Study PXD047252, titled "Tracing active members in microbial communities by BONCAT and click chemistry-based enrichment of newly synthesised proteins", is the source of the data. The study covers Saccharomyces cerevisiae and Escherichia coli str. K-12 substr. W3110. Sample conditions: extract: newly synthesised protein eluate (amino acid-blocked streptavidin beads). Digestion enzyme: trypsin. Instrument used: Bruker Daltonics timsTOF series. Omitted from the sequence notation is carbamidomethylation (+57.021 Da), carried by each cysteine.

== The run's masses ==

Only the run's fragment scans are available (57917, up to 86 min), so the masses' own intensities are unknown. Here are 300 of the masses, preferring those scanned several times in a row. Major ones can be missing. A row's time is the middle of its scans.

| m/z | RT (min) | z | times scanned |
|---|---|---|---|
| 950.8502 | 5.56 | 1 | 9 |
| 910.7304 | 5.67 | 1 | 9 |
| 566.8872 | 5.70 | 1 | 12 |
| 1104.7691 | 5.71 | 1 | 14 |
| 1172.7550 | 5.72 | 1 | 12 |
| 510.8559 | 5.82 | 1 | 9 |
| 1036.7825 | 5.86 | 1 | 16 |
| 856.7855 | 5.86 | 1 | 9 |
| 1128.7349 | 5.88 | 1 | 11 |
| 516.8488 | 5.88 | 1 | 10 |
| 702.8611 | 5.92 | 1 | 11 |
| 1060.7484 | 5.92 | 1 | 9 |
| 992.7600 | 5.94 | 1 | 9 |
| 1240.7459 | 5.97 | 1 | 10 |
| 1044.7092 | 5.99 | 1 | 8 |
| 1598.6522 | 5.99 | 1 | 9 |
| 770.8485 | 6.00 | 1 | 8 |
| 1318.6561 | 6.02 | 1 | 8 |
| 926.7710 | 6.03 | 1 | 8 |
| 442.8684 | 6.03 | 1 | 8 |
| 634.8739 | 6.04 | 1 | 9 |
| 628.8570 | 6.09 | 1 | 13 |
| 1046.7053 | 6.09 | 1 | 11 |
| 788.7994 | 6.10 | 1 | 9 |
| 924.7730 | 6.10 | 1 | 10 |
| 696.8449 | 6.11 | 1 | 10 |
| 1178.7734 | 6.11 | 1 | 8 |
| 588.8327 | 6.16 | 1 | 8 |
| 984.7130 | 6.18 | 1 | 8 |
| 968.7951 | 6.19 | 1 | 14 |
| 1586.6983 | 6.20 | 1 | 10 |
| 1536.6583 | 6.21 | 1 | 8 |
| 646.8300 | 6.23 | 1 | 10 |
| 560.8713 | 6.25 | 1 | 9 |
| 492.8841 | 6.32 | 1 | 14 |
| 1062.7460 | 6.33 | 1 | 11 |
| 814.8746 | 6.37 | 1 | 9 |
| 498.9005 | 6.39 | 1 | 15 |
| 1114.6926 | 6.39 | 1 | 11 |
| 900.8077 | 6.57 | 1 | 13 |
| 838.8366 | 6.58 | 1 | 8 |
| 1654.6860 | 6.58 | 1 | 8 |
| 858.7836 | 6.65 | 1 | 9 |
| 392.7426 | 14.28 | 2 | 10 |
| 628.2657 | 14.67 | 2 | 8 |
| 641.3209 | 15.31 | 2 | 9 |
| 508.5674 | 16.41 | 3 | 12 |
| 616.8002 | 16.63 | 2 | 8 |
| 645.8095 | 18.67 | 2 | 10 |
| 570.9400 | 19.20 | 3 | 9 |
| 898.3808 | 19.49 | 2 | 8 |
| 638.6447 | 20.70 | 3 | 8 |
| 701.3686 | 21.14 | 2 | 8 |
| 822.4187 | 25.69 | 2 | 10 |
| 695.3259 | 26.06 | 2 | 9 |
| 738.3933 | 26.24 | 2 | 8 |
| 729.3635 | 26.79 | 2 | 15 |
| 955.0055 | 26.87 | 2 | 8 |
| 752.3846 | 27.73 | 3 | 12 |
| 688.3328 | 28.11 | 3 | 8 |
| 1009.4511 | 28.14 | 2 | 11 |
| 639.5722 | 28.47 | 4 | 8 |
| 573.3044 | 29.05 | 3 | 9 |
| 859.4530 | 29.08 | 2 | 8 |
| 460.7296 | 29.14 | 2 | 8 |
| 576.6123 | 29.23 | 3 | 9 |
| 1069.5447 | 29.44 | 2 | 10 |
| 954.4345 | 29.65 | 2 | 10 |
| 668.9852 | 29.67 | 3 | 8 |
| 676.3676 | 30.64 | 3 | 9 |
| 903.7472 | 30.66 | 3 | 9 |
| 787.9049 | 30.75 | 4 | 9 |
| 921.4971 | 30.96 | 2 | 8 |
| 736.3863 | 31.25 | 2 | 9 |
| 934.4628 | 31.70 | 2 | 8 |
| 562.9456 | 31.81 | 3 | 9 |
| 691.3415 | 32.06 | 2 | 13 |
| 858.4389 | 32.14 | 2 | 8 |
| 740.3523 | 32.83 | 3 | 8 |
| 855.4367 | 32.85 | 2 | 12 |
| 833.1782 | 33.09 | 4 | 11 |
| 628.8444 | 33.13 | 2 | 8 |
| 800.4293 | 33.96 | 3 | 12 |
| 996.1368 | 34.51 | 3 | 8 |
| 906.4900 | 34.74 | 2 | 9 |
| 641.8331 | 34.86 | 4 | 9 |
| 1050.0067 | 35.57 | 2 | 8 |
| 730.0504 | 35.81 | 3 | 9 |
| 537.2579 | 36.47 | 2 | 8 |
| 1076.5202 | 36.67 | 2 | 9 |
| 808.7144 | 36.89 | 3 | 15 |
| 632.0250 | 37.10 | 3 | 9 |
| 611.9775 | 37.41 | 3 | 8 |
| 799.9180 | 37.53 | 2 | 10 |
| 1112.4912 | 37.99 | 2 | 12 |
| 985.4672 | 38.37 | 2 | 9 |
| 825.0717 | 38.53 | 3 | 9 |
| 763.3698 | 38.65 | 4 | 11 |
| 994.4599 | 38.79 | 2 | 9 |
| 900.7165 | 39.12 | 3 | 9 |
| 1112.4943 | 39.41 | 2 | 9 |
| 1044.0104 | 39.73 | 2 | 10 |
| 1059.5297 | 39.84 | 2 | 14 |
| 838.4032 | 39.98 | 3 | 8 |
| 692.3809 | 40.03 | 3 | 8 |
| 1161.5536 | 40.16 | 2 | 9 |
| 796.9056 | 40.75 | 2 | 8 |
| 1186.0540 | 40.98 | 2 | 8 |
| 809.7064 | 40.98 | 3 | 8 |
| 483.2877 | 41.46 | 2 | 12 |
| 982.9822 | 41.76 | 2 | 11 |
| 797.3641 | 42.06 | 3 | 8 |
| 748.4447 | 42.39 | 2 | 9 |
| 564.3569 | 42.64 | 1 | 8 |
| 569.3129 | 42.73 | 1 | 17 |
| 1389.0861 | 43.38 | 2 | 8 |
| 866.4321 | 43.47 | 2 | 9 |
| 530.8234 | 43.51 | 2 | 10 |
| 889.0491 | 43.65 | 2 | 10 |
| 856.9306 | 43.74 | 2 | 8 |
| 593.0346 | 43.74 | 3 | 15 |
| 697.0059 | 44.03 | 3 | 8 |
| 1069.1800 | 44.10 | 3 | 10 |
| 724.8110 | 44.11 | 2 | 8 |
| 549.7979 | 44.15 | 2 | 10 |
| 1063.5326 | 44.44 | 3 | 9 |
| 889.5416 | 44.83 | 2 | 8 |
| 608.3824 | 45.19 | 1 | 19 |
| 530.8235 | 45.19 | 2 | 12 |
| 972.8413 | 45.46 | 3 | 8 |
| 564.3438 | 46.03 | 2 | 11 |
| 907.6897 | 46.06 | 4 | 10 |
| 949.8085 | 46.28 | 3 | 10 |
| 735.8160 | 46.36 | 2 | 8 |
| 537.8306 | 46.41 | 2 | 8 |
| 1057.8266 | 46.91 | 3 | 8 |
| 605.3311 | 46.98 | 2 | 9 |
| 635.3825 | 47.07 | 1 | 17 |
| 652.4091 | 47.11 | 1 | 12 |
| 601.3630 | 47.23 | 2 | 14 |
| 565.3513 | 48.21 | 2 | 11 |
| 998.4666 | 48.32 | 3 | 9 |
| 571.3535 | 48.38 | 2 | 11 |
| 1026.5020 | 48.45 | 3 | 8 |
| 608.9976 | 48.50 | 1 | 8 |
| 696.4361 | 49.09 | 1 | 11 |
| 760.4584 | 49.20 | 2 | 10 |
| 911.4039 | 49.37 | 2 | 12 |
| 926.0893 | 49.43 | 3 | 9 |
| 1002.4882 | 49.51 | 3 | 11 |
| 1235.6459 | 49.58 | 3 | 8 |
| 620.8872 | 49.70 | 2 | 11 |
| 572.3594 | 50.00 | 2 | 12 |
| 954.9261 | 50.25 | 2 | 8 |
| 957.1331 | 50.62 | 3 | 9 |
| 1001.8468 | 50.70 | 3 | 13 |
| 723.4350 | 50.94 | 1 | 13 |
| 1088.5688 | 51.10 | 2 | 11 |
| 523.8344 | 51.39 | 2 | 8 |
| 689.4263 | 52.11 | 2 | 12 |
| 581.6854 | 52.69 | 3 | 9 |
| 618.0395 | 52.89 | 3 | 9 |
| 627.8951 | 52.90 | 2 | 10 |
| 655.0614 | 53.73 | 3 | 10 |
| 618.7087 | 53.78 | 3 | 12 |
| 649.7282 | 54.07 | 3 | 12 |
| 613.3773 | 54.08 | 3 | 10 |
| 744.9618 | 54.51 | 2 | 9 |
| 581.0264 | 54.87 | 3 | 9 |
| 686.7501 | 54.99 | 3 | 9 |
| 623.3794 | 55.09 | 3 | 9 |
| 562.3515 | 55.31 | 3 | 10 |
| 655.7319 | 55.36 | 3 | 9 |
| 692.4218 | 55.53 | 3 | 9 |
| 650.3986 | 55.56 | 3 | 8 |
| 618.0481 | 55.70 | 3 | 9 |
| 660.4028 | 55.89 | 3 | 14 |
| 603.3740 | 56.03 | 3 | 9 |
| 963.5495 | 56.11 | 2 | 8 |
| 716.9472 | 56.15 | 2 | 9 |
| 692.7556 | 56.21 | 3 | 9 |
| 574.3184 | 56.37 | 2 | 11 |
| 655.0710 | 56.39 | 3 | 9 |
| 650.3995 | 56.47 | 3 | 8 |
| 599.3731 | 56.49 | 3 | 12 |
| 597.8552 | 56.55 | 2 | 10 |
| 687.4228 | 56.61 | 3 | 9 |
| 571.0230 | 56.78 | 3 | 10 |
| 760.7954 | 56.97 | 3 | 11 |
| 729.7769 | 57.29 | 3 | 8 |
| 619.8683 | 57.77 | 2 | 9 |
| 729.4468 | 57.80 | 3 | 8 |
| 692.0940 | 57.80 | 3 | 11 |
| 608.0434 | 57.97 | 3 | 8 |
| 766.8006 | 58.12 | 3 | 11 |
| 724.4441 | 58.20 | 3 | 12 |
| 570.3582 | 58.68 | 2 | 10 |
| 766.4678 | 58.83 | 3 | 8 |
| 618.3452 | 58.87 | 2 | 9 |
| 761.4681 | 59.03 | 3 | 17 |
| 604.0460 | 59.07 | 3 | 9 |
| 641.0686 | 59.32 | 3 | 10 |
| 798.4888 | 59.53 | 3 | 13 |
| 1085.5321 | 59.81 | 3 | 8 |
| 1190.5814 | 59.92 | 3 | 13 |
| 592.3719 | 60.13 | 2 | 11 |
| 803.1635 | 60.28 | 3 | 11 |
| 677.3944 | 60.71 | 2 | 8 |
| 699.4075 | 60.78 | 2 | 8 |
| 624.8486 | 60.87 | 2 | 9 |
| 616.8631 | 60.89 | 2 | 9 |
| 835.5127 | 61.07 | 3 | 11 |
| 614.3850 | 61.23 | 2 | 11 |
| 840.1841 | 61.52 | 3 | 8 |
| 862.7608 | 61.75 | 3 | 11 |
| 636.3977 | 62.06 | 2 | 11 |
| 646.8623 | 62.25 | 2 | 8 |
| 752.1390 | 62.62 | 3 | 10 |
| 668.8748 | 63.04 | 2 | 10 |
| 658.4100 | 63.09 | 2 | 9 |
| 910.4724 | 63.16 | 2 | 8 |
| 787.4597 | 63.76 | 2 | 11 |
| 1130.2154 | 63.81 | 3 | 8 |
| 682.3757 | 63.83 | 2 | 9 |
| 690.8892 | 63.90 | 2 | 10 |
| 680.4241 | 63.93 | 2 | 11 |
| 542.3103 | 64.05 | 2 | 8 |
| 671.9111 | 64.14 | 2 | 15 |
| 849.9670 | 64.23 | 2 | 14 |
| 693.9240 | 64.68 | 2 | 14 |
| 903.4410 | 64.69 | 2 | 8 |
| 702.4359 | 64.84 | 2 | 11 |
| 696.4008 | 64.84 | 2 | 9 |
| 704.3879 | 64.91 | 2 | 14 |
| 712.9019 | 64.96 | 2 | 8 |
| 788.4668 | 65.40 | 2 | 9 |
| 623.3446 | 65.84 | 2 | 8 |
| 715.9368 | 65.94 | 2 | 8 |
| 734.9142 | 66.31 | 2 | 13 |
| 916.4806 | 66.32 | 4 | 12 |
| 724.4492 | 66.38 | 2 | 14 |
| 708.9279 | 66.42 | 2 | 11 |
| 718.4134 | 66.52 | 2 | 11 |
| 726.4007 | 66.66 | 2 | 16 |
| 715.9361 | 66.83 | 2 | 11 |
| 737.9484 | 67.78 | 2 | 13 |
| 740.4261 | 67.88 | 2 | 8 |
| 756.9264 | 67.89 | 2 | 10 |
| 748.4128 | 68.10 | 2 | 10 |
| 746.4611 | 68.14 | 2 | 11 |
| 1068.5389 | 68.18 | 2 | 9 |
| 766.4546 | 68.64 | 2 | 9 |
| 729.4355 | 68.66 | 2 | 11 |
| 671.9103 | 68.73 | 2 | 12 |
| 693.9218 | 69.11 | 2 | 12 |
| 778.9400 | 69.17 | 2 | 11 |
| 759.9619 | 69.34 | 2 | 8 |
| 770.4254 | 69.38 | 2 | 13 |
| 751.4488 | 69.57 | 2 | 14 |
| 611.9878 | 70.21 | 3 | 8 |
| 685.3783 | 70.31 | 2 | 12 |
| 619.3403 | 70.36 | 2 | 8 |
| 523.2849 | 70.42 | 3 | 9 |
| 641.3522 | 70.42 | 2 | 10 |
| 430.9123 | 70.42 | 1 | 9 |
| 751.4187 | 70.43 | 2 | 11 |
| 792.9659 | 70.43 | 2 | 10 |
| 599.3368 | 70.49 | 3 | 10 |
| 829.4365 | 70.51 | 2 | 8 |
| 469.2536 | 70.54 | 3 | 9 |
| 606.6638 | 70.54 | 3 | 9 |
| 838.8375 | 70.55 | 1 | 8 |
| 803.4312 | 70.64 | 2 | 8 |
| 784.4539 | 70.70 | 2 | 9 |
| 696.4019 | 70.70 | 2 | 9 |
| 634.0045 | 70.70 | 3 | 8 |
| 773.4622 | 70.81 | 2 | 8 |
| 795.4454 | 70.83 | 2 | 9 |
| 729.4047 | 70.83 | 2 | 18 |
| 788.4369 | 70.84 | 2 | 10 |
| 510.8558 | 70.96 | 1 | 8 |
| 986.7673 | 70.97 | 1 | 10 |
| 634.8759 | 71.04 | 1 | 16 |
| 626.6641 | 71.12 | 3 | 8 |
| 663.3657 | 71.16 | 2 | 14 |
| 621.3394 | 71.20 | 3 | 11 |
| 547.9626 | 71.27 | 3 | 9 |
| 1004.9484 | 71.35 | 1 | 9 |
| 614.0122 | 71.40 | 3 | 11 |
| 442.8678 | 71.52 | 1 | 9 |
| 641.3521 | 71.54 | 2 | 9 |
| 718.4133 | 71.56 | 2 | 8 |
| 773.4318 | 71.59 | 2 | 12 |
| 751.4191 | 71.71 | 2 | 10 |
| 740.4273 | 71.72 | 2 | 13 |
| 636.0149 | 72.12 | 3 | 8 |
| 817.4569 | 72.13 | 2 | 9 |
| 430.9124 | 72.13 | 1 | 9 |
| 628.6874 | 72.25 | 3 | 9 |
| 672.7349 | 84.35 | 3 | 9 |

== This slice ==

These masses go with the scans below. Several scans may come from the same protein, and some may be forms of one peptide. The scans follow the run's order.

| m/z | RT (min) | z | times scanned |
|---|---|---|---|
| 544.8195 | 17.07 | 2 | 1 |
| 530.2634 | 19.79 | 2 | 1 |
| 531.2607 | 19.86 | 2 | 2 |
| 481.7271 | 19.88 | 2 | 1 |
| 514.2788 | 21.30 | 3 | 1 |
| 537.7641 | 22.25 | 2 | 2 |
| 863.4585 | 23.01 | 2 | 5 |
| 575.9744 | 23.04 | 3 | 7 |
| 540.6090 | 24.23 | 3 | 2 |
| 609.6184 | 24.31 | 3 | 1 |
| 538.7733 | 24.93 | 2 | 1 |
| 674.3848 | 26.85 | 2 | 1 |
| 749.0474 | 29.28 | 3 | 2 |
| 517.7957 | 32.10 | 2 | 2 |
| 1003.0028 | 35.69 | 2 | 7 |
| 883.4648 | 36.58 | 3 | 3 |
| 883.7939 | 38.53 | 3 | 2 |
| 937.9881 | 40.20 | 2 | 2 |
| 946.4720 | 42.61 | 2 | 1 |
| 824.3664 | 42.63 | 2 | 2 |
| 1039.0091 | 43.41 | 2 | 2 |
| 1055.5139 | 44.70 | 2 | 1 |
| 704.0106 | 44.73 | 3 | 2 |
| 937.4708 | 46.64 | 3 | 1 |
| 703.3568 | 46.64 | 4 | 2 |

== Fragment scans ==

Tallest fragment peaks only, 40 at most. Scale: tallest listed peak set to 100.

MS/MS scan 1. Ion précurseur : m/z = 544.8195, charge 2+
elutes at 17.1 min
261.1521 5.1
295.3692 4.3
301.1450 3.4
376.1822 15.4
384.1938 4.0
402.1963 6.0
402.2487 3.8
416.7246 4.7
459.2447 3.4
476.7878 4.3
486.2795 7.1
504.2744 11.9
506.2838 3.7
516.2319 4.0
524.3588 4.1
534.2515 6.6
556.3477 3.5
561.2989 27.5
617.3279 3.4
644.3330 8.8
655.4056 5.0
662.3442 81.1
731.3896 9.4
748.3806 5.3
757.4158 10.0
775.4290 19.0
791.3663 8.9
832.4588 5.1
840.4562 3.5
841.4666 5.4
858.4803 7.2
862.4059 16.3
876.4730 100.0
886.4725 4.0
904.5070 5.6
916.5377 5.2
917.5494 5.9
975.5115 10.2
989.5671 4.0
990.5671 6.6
Interpreted peaks:
ion	m/z
y3 +GGK	261.1521
y4 +D	376.1822
y5 +K	504.2744
y6 +G	561.2989
y7 +T	662.3442
y8 +L	775.4290
y9 +T	876.4730
y10 +I	989.5671
y7-18	644.3330
y8-18	757.4158
y9-18	858.4803
y10-18(2+)	486.2795
TGKD internal	402.1963
Assignment: VITLTGKDGGK, probability 99%

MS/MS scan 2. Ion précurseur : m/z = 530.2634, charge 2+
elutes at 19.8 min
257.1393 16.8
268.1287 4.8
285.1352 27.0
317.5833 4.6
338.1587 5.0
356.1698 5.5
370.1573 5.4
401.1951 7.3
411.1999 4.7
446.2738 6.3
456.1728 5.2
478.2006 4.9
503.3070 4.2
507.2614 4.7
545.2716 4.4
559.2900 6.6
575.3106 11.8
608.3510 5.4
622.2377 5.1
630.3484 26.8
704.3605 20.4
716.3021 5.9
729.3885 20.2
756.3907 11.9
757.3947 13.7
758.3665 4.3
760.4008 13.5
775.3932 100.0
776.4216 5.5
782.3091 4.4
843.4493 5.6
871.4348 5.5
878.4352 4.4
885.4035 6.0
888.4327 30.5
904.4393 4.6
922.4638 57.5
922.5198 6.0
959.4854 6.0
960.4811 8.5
Interpreted peaks:
ion	m/z
y4	446.2738
y5 +E	575.3106
y6 +E	704.3605
y7 +A	775.3932
y8 +F	922.4638
b2 +HF	285.1352
b3 +A	356.1698
b8	885.4035
y7-18	757.3947
y7-17	758.3665
y8-18	904.4393
b3-18	338.1587
a2	257.1393
Assignment: HFAEELTGR, probability 99%

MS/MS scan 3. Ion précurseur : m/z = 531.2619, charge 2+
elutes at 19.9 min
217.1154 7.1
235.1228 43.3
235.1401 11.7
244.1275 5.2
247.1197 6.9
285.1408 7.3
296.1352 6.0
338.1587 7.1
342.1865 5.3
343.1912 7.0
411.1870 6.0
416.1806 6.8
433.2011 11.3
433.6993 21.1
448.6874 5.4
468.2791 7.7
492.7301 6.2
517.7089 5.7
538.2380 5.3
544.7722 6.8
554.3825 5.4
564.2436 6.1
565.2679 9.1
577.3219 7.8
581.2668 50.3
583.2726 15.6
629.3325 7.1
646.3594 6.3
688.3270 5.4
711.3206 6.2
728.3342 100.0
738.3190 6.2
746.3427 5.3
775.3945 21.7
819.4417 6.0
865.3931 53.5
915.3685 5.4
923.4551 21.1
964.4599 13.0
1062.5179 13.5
Interpreted peaks:
ion	m/z
y5	581.2668
y6 +F	728.3342
y7 +H	865.3931
y7(2+)	433.2011
y5-17	564.2436
y6-17	711.3206
Assignment: VPHFGYADR, probability 90%

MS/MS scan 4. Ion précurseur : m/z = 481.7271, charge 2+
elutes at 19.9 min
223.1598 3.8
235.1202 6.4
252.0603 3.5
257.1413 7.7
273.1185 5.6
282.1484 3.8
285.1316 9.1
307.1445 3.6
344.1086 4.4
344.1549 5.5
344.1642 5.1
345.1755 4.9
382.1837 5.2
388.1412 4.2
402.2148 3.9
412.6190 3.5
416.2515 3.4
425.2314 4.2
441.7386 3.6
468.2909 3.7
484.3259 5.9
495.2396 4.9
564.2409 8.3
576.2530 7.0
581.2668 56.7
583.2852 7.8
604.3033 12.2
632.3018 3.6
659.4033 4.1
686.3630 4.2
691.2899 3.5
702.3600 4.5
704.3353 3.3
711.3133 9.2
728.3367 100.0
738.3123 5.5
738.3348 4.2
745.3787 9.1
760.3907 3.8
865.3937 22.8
Against scan 3, this peptide measures about 99.07 Da lighter. Recurring here: that scan's y5, y6 and y7.
Interpreted peaks:
ion	m/z
y5	581.2668
y6 +F	728.3367
y7 +H	865.3937
b2 +PH	235.1202
b3 +F	382.1837
y2-17	273.1185
y3-17	344.1549
y5-17	564.2409
y6-17	711.3133
HF-28 internal	257.1413
HF internal	285.1316
Assignment: PHFGYADR, probability 55%

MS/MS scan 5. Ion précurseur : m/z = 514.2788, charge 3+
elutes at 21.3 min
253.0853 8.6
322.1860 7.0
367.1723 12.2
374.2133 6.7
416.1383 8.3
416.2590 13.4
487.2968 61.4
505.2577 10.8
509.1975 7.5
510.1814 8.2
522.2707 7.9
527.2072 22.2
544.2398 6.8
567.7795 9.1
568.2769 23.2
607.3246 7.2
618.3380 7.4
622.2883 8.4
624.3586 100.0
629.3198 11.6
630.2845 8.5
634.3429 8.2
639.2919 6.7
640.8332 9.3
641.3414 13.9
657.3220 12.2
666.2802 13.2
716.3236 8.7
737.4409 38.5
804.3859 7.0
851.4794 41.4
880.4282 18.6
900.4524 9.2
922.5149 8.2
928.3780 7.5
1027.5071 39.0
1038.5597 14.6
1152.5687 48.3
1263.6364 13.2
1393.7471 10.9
Interpreted peaks:
ion	m/z
y3 +IQR	416.2590
y4 +A	487.2968
y5 +H	624.3586
y6 +I	737.4409
y7 +N	851.4794
y8 +A	922.5149
y10 +DD	1152.5687
y11(2+) +K	640.8332
y12 +L	1393.7471
b7	804.3859
y5-17	607.3246
y10-18(2+)	567.7795
y10-17(2+)	568.2769
y11-17	1263.6364
IHA internal	322.1860
DDAN internal	416.1383
Assignment: FLKDDANIHAIQR, probability 99%

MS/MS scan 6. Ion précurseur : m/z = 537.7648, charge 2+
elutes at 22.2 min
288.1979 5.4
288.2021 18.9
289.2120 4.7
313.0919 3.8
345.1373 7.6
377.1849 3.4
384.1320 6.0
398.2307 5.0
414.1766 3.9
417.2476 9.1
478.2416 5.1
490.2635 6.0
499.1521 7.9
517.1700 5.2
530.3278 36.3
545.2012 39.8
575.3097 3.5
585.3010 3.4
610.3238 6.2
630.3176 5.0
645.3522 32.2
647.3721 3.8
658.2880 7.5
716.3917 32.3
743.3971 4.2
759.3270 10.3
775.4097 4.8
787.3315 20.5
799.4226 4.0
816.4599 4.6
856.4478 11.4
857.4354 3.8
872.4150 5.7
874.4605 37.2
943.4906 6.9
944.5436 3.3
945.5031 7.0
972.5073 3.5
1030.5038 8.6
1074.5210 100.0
Interpreted peaks:
ion	m/z
y2 +IR	288.2021
y3 +E	417.2476
y4 +I	530.3278
y5 +D	645.3522
y6 +A	716.3917
y7 +T(-h2o)	799.4226
y8 +G	856.4478
b6	545.2012
b7 +I	658.2880
b8 +E	787.3315
a8	759.3270
p	1074.5210
Assignment: M(ox)AGT(-h2o)ADIEIR, probability 30%

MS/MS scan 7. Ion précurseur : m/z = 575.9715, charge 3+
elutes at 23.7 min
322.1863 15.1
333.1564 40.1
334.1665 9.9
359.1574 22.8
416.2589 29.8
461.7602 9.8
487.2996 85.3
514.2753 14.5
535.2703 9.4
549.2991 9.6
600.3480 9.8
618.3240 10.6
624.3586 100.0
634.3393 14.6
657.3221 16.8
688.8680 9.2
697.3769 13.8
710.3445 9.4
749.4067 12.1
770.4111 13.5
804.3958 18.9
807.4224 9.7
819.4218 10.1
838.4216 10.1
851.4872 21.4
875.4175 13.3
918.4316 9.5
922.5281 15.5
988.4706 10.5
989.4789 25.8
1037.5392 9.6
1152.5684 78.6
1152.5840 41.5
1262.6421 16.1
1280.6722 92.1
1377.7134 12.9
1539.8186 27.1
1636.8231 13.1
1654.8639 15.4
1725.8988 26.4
Compared with scan 5, this peptide measures about 185.08 Da heavier. Recurring here: scan 5's y3, y4, y5, y7, y8 and y10. Moved by the same mass: that scan's b7 to 989.4789 (b9 here).
Interpreted peaks:
ion	m/z
y3 +IQR	416.2589
y4 +A	487.2996
y5 +H	624.3586
y7 +NI	851.4872
y8 +A	922.5281
y8(2+)	461.7602
y9 +D	1037.5392
y10 +D	1152.5684
y11 +K	1280.6722
y12(2+) +L	697.3769
y14 +NF	1654.8639
b3 +ANF	333.1564
b7	804.3958
b8 +A	875.4175
b9 +N	989.4789
y11-18	1262.6421
y12-17(2+)	688.8680
y14-18	1636.8231
y14-17(2+)	819.4218
p	1725.8988
IHA internal	322.1863
KDD internal	359.1574
Assignment: ANFLKDDANIHAIQR, probability 99%

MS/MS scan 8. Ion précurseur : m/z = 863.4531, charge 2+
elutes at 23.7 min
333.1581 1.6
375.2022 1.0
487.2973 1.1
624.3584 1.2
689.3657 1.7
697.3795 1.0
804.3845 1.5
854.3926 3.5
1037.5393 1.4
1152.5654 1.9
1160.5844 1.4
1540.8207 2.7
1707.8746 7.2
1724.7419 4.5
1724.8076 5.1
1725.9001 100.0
Same neutral mass as scan 7, in a different charge state and at about the same time. Shared peaks include scan 7's b3, b7, y4, y5, y9, y10 and y12(2+).
Interpreted peaks:
ion	m/z
y4	487.2973
y5 +H	624.3584
y9	1037.5393
y10 +D	1152.5654
y12(2+) +LK	697.3795
y13 +F	1540.8207
b3 +ANF	333.1581
b6 +LKD	689.3657
b7 +D	804.3845
p	1725.9001
Assignment: ANFLKDDANIHAIQR, probability 90%

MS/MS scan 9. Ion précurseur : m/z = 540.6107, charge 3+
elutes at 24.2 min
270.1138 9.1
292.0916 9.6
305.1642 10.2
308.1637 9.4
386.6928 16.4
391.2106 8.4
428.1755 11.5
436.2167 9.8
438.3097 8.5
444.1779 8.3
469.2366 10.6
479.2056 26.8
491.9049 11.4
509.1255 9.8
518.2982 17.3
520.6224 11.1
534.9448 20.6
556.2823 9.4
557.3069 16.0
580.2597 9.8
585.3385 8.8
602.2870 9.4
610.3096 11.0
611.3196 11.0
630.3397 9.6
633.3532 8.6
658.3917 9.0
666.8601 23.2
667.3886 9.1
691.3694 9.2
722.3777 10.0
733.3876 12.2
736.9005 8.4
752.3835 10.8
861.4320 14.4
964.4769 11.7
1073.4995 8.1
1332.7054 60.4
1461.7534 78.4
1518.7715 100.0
Interpreted peaks:
ion	m/z
y4	518.2982
y7 +EVD	861.4320
y10(2+) +TRT	610.3096
y11 +L	1332.7054
y11(2+)	666.8601
y12 +E	1461.7534
y13 +G	1518.7715
y5-18(2+)	308.1637
y12-18(2+)	722.3777
b8-17(2+)	436.2167
p-17(3+)	534.9448
Assignment: TGELTRTEVDELTR, probability 90%

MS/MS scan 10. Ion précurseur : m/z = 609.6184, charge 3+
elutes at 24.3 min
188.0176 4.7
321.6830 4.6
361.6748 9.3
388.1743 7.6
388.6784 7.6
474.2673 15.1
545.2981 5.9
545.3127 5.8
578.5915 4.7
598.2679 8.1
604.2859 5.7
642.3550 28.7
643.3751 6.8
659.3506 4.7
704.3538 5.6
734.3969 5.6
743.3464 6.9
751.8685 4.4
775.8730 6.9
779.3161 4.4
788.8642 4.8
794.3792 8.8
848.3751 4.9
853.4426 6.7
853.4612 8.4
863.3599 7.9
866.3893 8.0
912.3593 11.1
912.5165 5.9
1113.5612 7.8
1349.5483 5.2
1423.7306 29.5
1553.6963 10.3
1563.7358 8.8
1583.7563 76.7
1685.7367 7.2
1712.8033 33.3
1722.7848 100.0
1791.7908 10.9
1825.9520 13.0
Interpreted peaks: no ion series assigned
Assignment: no reliable match

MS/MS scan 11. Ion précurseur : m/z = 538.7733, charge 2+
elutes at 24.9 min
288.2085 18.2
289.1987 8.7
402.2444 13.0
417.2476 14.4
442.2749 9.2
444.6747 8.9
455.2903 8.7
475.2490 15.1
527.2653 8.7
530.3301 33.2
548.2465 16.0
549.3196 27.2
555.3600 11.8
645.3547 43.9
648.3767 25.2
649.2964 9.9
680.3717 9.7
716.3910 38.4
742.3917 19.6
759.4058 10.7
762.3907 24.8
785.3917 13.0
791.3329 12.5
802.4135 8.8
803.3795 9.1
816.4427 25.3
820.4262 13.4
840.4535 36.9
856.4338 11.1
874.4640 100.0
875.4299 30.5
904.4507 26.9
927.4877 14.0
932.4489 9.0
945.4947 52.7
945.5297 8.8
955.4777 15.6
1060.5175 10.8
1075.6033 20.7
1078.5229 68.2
Interpreted peaks:
ion	m/z
y2 +IR	288.2085
y3 +E	417.2476
y4 +I	530.3301
y5 +D	645.3547
y6 +A	716.3910
y8 +GT	874.4640
y9 +A	945.4947
y9-18	927.4877
Assignment: MAGTADIEIR, probability 99%

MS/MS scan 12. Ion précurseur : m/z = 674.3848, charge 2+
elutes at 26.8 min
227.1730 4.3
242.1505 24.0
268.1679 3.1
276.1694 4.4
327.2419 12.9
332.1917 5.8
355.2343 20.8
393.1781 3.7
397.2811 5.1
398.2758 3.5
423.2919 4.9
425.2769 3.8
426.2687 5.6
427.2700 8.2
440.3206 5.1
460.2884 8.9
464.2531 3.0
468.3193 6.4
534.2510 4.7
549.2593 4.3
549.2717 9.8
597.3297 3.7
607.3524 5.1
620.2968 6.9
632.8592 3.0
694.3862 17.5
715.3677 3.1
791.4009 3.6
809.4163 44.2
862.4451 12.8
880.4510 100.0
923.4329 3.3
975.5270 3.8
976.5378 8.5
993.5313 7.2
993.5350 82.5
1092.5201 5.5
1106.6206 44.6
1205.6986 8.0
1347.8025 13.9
Interpreted peaks:
ion	m/z
y4	332.1917
y5 +K	460.2884
y6 +F	607.3524
y7 +S	694.3862
y8 +D	809.4163
y9 +A	880.4510
y10 +L	993.5350
y11 +L	1106.6206
y12 +V	1205.6986
b3 +AAV	242.1505
b4 +L	355.2343
b5 +L	468.3193
y8-18	791.4009
y9-18	862.4451
y10-18	975.5270
a4	327.2419
a5	440.3206
FK internal	276.1694
AVLL internal	397.2811
Assignment: AAVLLADSFKAGGK, probability 99%

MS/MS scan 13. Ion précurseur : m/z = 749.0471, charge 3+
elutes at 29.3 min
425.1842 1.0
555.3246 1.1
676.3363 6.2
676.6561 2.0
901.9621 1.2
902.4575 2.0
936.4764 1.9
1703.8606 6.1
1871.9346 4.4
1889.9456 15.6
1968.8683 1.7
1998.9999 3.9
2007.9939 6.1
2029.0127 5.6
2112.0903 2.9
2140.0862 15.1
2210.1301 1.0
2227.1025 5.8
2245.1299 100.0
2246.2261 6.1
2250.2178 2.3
Interpreted peaks: no ion series assigned
Assignment: unidentified

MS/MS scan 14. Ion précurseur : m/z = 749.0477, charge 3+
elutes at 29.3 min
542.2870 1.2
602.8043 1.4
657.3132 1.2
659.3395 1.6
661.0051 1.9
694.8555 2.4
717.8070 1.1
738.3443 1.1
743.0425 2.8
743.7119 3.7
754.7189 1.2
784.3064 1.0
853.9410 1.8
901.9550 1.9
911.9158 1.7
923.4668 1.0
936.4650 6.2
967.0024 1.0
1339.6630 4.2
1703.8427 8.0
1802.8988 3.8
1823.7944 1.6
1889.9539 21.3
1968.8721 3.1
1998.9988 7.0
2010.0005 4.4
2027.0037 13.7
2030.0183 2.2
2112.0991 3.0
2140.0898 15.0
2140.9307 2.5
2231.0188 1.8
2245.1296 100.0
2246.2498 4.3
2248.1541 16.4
Interpreted peaks:
ion	m/z
y5	542.2870
y6 +D	657.3132
b10(2+)	602.8043
b11(2+) +I	659.3395
b12(2+) +A	694.8555
b15 +ISD	1703.8427
b16 +V	1802.8988
b16(2+)	901.9550
b17 +S	1889.9539
b18 +H	2027.0037
b19 +I	2140.0898
b17-18(2+)	936.4650
b18-17	2010.0005
a18	1998.9988
a19	2112.0991
p-18(3+)	743.0425
p	2245.1296
Assignment: YRENRPGYPAIAISDVSHIS, probability 90%

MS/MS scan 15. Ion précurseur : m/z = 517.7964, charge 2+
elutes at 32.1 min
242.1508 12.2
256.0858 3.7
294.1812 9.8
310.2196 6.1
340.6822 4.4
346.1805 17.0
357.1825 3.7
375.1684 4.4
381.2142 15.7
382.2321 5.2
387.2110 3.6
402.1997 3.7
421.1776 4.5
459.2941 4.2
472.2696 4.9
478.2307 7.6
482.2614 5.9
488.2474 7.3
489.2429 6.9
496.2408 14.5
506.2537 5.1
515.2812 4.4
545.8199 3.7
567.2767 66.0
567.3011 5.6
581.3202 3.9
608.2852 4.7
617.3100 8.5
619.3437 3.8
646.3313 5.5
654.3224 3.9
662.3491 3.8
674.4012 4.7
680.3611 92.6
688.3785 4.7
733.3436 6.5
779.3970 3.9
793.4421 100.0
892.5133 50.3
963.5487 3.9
Compared with scan 12, this peptide measures about 313.18 Da lighter. Shared peaks include that scan's b3. Shifted by that mass: scan 12's y6 to 294.1812 (y2 here), y7 to 381.2142 (y3 here), y8 to 496.2408 (y4 here), y9 to 567.2767 (y5 here), y10 to 680.3611 (y6 here).
Interpreted peaks:
ion	m/z
y2 +FK	294.1812
y3 +S	381.2142
y4 +D	496.2408
y5 +A	567.2767
y6 +L	680.3611
y6(2+)	340.6822
y7 +L	793.4421
y8 +V	892.5133
y9 +A	963.5487
b3 +AAV	242.1508
y4-18	478.2307
y6-18	662.3491
Assignment: AAVLLADSFK, probability 99%

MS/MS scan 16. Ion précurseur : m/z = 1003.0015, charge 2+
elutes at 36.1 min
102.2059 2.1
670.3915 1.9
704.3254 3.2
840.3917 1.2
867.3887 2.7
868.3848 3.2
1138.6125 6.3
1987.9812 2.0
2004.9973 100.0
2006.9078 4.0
Interpreted peaks:
ion	m/z
b6	704.3254
p	2004.9973
Assignment: M(ox)LNESLLPVKCNSLNEK, probability 60%

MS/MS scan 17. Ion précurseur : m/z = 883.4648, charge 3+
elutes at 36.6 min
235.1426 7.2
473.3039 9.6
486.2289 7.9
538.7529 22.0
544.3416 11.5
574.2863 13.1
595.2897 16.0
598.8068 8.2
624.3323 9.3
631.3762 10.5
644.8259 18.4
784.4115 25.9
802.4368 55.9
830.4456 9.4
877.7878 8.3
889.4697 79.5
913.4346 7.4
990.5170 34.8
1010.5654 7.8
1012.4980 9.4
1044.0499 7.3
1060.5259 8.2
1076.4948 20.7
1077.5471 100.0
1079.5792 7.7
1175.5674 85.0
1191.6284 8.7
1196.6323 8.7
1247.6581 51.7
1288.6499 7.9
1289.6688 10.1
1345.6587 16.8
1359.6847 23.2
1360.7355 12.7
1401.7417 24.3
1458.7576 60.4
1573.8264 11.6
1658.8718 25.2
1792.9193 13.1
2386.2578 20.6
Interpreted peaks:
ion	m/z
y4	473.3039
y5 +A	544.3416
y6 +S	631.3762
y8 +GN	802.4368
y9 +S	889.4697
y10 +T	990.5170
y11 +S	1077.5471
y13 +GI	1247.6581
y13(2+)	624.3323
y14 +L	1360.7355
y21(2+)	1044.0499
y24 +EAV	2386.2578
b10	1076.4948
b10(2+)	538.7529
b11 +V	1175.5674
b12 +L	1288.6499
b12(2+)	644.8259
b13 +L	1401.7417
b14 +G	1458.7576
b16 +IS	1658.8718
y11-17	1060.5259
a2	235.1426
p-17(3+)	877.7878
Assignment: YVEAVGREGDVLLGISTSGNSANVIK, probability 99%

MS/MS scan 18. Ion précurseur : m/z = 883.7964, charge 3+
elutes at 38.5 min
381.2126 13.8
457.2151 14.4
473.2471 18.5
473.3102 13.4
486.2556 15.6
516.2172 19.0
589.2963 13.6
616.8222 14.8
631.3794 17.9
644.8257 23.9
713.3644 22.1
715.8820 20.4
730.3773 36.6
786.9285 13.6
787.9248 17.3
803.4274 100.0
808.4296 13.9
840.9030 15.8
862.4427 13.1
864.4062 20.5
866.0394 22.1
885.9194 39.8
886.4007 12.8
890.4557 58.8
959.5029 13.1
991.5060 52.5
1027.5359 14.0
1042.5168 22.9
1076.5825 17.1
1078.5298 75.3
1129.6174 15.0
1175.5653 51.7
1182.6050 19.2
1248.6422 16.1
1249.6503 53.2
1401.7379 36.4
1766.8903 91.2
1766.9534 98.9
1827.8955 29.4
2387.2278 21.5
Against scan 17, this peptide measures about 0.99 Da heavier. Recurring here: that scan's b11, b12(2+), b13, y4 and y6. Shifted by that mass: scan 17's y8 to 803.4274, y9 to 890.4557, y10 to 991.5060, y11 to 1078.5298, y13 to 1248.6422.
Interpreted peaks:
ion	m/z
y4	473.3102
y6 +SA	631.3794
y8 +GN(deam)	803.4274
y9 +S	890.4557
y10 +T	991.5060
y11 +S	1078.5298
y13 +GI	1248.6422
y23(2+)	1129.6174
y24 +E	2387.2278
b11	1175.5653
b12(2+) +L	644.8257
b13 +L	1401.7379
Assignment: YVEAVGREGDVLLGISTSGN(deam)SANVIK, probability 85%

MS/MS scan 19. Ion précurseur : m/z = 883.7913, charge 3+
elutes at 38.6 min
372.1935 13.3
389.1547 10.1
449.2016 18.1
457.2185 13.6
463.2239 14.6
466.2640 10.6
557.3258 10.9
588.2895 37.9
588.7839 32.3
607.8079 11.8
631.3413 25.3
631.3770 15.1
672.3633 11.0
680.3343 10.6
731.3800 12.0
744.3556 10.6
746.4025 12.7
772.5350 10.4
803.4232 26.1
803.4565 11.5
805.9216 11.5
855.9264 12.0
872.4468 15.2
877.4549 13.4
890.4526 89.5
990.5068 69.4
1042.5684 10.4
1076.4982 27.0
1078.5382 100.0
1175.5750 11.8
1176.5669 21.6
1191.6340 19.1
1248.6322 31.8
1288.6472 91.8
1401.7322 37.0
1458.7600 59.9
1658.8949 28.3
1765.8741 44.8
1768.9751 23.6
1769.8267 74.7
The same precursor as scan 18 and at about the same time. Shared peaks include scan 18's b11, b13, y6, y8, y9, y11 and y13.
Interpreted peaks:
ion	m/z
y6	631.3770
y7 +N(deam)	746.4025
y8 +G	803.4232
y9 +S	890.4526
y11 +ST	1078.5382
y12 +I	1191.6340
y13 +G	1248.6322
b4	463.2239
b10	1076.4982
b11 +V	1175.5750
b11(2+)	588.2895
b12 +L	1288.6472
b13 +L	1401.7322
b14 +G	1458.7600
b16 +IS	1658.8949
y9-18	872.4468
y14-18(2+)	672.3633
Assignment: YVEAVGREGDVLLGISTSGN(deam)SANVIK, probability 85%

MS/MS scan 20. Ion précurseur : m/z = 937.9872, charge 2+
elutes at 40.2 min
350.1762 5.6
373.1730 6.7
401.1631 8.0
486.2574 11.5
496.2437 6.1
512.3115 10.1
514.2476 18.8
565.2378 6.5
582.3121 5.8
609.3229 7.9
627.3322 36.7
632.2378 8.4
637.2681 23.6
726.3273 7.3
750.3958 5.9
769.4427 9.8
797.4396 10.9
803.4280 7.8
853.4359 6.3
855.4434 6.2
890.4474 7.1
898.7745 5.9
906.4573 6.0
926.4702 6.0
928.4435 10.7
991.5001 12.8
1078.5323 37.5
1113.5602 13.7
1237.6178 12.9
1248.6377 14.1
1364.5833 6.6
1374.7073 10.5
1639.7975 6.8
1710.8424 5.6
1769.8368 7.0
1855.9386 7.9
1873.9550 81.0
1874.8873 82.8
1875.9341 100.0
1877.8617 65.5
Interpreted peaks:
ion	m/z
y8	803.4280
y9 +S	890.4474
y10 +T	991.5001
y11 +S	1078.5323
y13 +GI	1248.6377
b4	401.1631
b5 +L	514.2476
b6 +L	627.3322
b8 +GI	797.4396
b6-18	609.3229
b18-18	1710.8424
a4	373.1730
a5	486.2574
a8	769.4427
Assignment: EGDVLLGISTSGNSAN(deam)VIK, probability 45%; EGDVLLGISTSGN(deam)SANVIK, probability 35%
Too few site-determining ions to place the modification firmly.

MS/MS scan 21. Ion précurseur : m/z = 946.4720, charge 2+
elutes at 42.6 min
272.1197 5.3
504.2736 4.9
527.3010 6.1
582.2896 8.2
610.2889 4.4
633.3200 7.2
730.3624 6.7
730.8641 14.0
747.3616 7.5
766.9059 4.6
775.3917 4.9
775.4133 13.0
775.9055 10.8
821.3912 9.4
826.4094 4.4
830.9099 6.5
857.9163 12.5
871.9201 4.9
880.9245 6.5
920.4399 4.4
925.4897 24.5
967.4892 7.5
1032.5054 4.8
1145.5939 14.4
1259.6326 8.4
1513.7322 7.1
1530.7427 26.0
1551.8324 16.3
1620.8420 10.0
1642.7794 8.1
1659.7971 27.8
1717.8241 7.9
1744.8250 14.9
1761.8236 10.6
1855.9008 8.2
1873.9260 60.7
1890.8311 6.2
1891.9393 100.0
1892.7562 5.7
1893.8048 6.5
Interpreted peaks:
ion	m/z
y5	504.2736
y7 +NE	747.3616
b5	633.3200
b8 +RNE	1032.5054
b9 +L	1145.5939
b10 +N	1259.6326
b12(2+) +EA	730.3624
b13 +A	1530.7427
b14 +E	1659.7971
b15(2+) +T	880.9245
b13-17	1513.7322
b14-17	1642.7794
b14-18(2+)	821.3912
b15-18(2+)	871.9201
p	1891.9393
Assignment: YQDLIRNELNEAAETL, probability 99%

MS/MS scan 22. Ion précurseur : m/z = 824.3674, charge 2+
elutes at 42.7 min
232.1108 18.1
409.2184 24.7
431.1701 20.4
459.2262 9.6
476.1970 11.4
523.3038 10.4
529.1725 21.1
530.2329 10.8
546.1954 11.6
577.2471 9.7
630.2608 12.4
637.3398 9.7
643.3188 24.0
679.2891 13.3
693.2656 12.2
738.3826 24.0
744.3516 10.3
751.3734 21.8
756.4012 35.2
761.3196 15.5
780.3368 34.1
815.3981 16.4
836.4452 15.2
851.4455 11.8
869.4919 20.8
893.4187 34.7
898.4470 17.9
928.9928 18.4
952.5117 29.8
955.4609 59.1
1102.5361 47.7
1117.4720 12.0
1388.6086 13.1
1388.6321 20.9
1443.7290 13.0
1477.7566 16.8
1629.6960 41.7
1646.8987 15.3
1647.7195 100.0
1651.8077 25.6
Interpreted peaks:
ion	m/z
y3 +FSR	409.2184
y5 +DI	637.3398
y6 +N	751.3734
y7 +F	898.4470
y8 +G	955.4609
y9 +F	1102.5361
y12 +GND	1388.6321
y13(2+) +V	744.3516
b4	431.1701
b5 +D	546.1954
b6 +F	693.2656
b5-17	529.1725
a2	232.1108
p	1647.7195
Assignment: CVGNDFGFNDIFSR, probability 99%

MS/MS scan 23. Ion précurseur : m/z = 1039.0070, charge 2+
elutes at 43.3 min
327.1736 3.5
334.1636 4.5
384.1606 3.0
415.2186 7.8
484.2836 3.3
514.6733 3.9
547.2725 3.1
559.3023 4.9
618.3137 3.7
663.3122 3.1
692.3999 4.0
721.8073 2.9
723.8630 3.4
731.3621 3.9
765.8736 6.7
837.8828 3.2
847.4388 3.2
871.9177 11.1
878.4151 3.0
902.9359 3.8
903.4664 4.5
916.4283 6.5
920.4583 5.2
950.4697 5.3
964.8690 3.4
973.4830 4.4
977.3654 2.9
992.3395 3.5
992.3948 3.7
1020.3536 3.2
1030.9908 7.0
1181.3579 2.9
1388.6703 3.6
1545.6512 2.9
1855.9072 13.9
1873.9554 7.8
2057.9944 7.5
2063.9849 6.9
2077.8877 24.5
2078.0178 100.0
Interpreted peaks:
ion	m/z
y5	547.2725
y6 +A	618.3137
b7	903.4664
b11	1388.6703
b13(2+) +AA	765.8736
b16 +ETL	1873.9554
b15-18(2+)	871.9177
b16-18	1855.9072
Assignment: YQDLIRNELNEAAETLAN, probability 80%

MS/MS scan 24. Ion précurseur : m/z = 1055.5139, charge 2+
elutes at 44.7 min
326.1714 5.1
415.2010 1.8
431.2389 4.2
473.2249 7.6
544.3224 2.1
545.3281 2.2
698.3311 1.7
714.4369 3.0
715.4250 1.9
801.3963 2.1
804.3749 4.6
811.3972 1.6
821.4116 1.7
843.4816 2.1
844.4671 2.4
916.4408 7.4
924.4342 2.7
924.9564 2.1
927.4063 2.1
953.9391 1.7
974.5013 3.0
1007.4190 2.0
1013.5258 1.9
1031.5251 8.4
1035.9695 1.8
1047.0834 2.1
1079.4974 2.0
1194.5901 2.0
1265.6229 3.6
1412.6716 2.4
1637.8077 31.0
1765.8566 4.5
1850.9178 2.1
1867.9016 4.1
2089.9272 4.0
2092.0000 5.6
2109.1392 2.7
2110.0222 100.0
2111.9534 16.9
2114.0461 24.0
Interpreted peaks:
ion	m/z
y3 +QQR	431.2389
y4 +L	544.3224
y6 +GL	714.4369
y7 +E	843.4816
y8 +M	974.5013
y9 +G	1031.5251
y10 +Y	1194.5901
y11 +A	1265.6229
y12 +F	1412.6716
y14 +PQ	1637.8077
y16 +TE	1867.9016
b4	473.2249
b6 +PQ	698.3311
b8 +FA	916.4408
b9 +Y	1079.4974
y9-18	1013.5258
b3-18	326.1714
p	2110.0222
Assignment: EITEPQFAYGMEGLLQQR, probability 99%

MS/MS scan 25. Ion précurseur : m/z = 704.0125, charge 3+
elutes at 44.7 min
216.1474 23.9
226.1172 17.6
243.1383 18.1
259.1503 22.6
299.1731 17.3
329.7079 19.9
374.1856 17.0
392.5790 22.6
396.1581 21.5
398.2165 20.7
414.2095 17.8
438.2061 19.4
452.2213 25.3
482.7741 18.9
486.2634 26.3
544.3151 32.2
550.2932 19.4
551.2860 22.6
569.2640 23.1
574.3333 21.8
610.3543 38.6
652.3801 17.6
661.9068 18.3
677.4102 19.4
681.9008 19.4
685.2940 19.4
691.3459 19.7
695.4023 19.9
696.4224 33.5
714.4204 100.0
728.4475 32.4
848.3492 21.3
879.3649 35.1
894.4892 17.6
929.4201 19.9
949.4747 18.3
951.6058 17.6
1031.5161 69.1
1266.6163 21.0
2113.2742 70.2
Same neutral mass as scan 24, at another charge and at about the same time. Shared peaks include that scan's y4, y6 and y9.
Interpreted peaks:
ion	m/z
y4	544.3151
y6 +GL	714.4204
y9 +GME	1031.5161
b2 +EI	243.1383
y3-17	414.2095
Assignment: EITEPQFAYGMEGLLQQR, probability 60%

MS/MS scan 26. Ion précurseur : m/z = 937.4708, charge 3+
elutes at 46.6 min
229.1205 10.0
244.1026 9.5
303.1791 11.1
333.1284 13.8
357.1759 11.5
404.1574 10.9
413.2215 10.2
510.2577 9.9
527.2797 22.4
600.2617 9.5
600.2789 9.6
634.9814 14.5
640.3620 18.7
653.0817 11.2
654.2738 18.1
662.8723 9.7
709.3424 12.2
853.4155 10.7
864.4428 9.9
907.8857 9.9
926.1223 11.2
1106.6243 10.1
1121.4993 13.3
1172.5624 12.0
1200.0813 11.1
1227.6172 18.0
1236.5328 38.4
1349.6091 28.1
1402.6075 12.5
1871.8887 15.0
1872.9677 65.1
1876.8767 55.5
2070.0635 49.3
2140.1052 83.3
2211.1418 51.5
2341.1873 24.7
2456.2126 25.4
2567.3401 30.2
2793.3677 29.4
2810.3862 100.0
Interpreted peaks:
ion	m/z
y2 +QR	303.1791
y19	2140.1052
y20 +A	2211.1418
y22(2+) +NE	1227.6172
y23 +L	2567.3401
b3 +NEL	357.1759
b5 +NE	600.2617
b6-17	654.2738
p	2810.3862
Assignment: NELNEAAETLANFLKDDANIHAIQR, probability 60%

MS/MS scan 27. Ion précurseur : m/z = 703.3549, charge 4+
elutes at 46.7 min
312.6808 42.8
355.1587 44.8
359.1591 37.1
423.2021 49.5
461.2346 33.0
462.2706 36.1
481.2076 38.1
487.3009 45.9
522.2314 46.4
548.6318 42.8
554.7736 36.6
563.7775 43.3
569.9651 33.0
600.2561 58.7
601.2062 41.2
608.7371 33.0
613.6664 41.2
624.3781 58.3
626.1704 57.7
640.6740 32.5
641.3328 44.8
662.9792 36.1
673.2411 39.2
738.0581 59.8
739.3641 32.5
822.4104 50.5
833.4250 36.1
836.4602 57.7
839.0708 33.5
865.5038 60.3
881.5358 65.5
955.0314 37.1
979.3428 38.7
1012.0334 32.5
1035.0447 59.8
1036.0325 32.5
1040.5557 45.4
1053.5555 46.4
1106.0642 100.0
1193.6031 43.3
Interpreted peaks:
ion	m/z
y4	487.3009
y5(2+) +H	312.6808
y16(3+)	613.6664
y18(2+) +ET	1035.0447
y20(2+) +AA	1106.0642
b5	600.2561
Assignment: NELNEAAETLANFLKDDANIHAIQR, probability 60%

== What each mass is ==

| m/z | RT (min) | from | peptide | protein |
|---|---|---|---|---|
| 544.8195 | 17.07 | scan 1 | VITLTGKDGGK | gmhA |
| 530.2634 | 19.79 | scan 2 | HFAEELTGR | gmhA |
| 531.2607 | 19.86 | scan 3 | VPHFGYADR | gmhA |
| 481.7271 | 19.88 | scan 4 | PHFGYADR (uncertain) | gmhA, if the peptide is right |
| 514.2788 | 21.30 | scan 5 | FLKDDANIHAIQR | gmhA |
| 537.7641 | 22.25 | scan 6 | M(ox)AGT(-h2o)ADIEIR (only a guess) | gmhA, if the peptide is right |
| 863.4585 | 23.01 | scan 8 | ANFLKDDANIHAIQR | gmhA |
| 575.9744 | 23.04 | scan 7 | ANFLKDDANIHAIQR | gmhA |
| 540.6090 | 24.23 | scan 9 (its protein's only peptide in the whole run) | TGELTRTEVDELTR | ybeL (rests on one peptide) |
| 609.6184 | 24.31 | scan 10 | unknown | - |
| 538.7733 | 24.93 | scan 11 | MAGTADIEIR | gmhA |
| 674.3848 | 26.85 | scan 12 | AAVLLADSFKAGGK | gmhA |
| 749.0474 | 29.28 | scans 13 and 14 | YRENRPGYPAIAISDVSHIS | gmhA |
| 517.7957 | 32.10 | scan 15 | AAVLLADSFK | gmhA |
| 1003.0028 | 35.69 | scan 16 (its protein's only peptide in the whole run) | M(ox)LNESLLPVKCNSLNEK (uncertain) | FAA2, if the peptide is right (rests on one peptide) |
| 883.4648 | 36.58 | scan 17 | YVEAVGREGDVLLGISTSGNSANVIK | gmhA |
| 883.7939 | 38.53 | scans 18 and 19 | YVEAVGREGDVLLGISTSGN(deam)SANVIK | gmhA |
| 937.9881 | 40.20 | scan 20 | EGDVLLGISTSGNSAN(deam)VIK (only a guess) | gmhA, if the peptide is right |
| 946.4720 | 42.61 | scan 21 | YQDLIRNELNEAAETL | gmhA |
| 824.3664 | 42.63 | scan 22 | CVGNDFGFNDIFSR | gmhA |
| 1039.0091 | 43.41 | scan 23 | YQDLIRNELNEAAETLAN (uncertain) | gmhA, if the peptide is right |
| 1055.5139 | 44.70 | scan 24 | EITEPQFAYGMEGLLQQR | glgA |
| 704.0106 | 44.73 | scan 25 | EITEPQFAYGMEGLLQQR (uncertain) | glgA, if the peptide is right |
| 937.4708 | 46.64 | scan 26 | NELNEAAETLANFLKDDANIHAIQR (uncertain) | gmhA, if the peptide is right |
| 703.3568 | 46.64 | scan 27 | NELNEAAETLANFLKDDANIHAIQR (uncertain) | gmhA, if the peptide is right |

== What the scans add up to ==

- Scans 1, 2, 3, 5, 7, 8, 11, 12, 14, 15, 17, 18, 19, 21 and 22: 12 peptides of Phosphoheptose isomerase (gmhA, P63225). These scans cover residues 2-46, 61-129 and 141-170 of its 192 residues. Scans 4, 6, 20, 23, 26 and 27 may belong here too.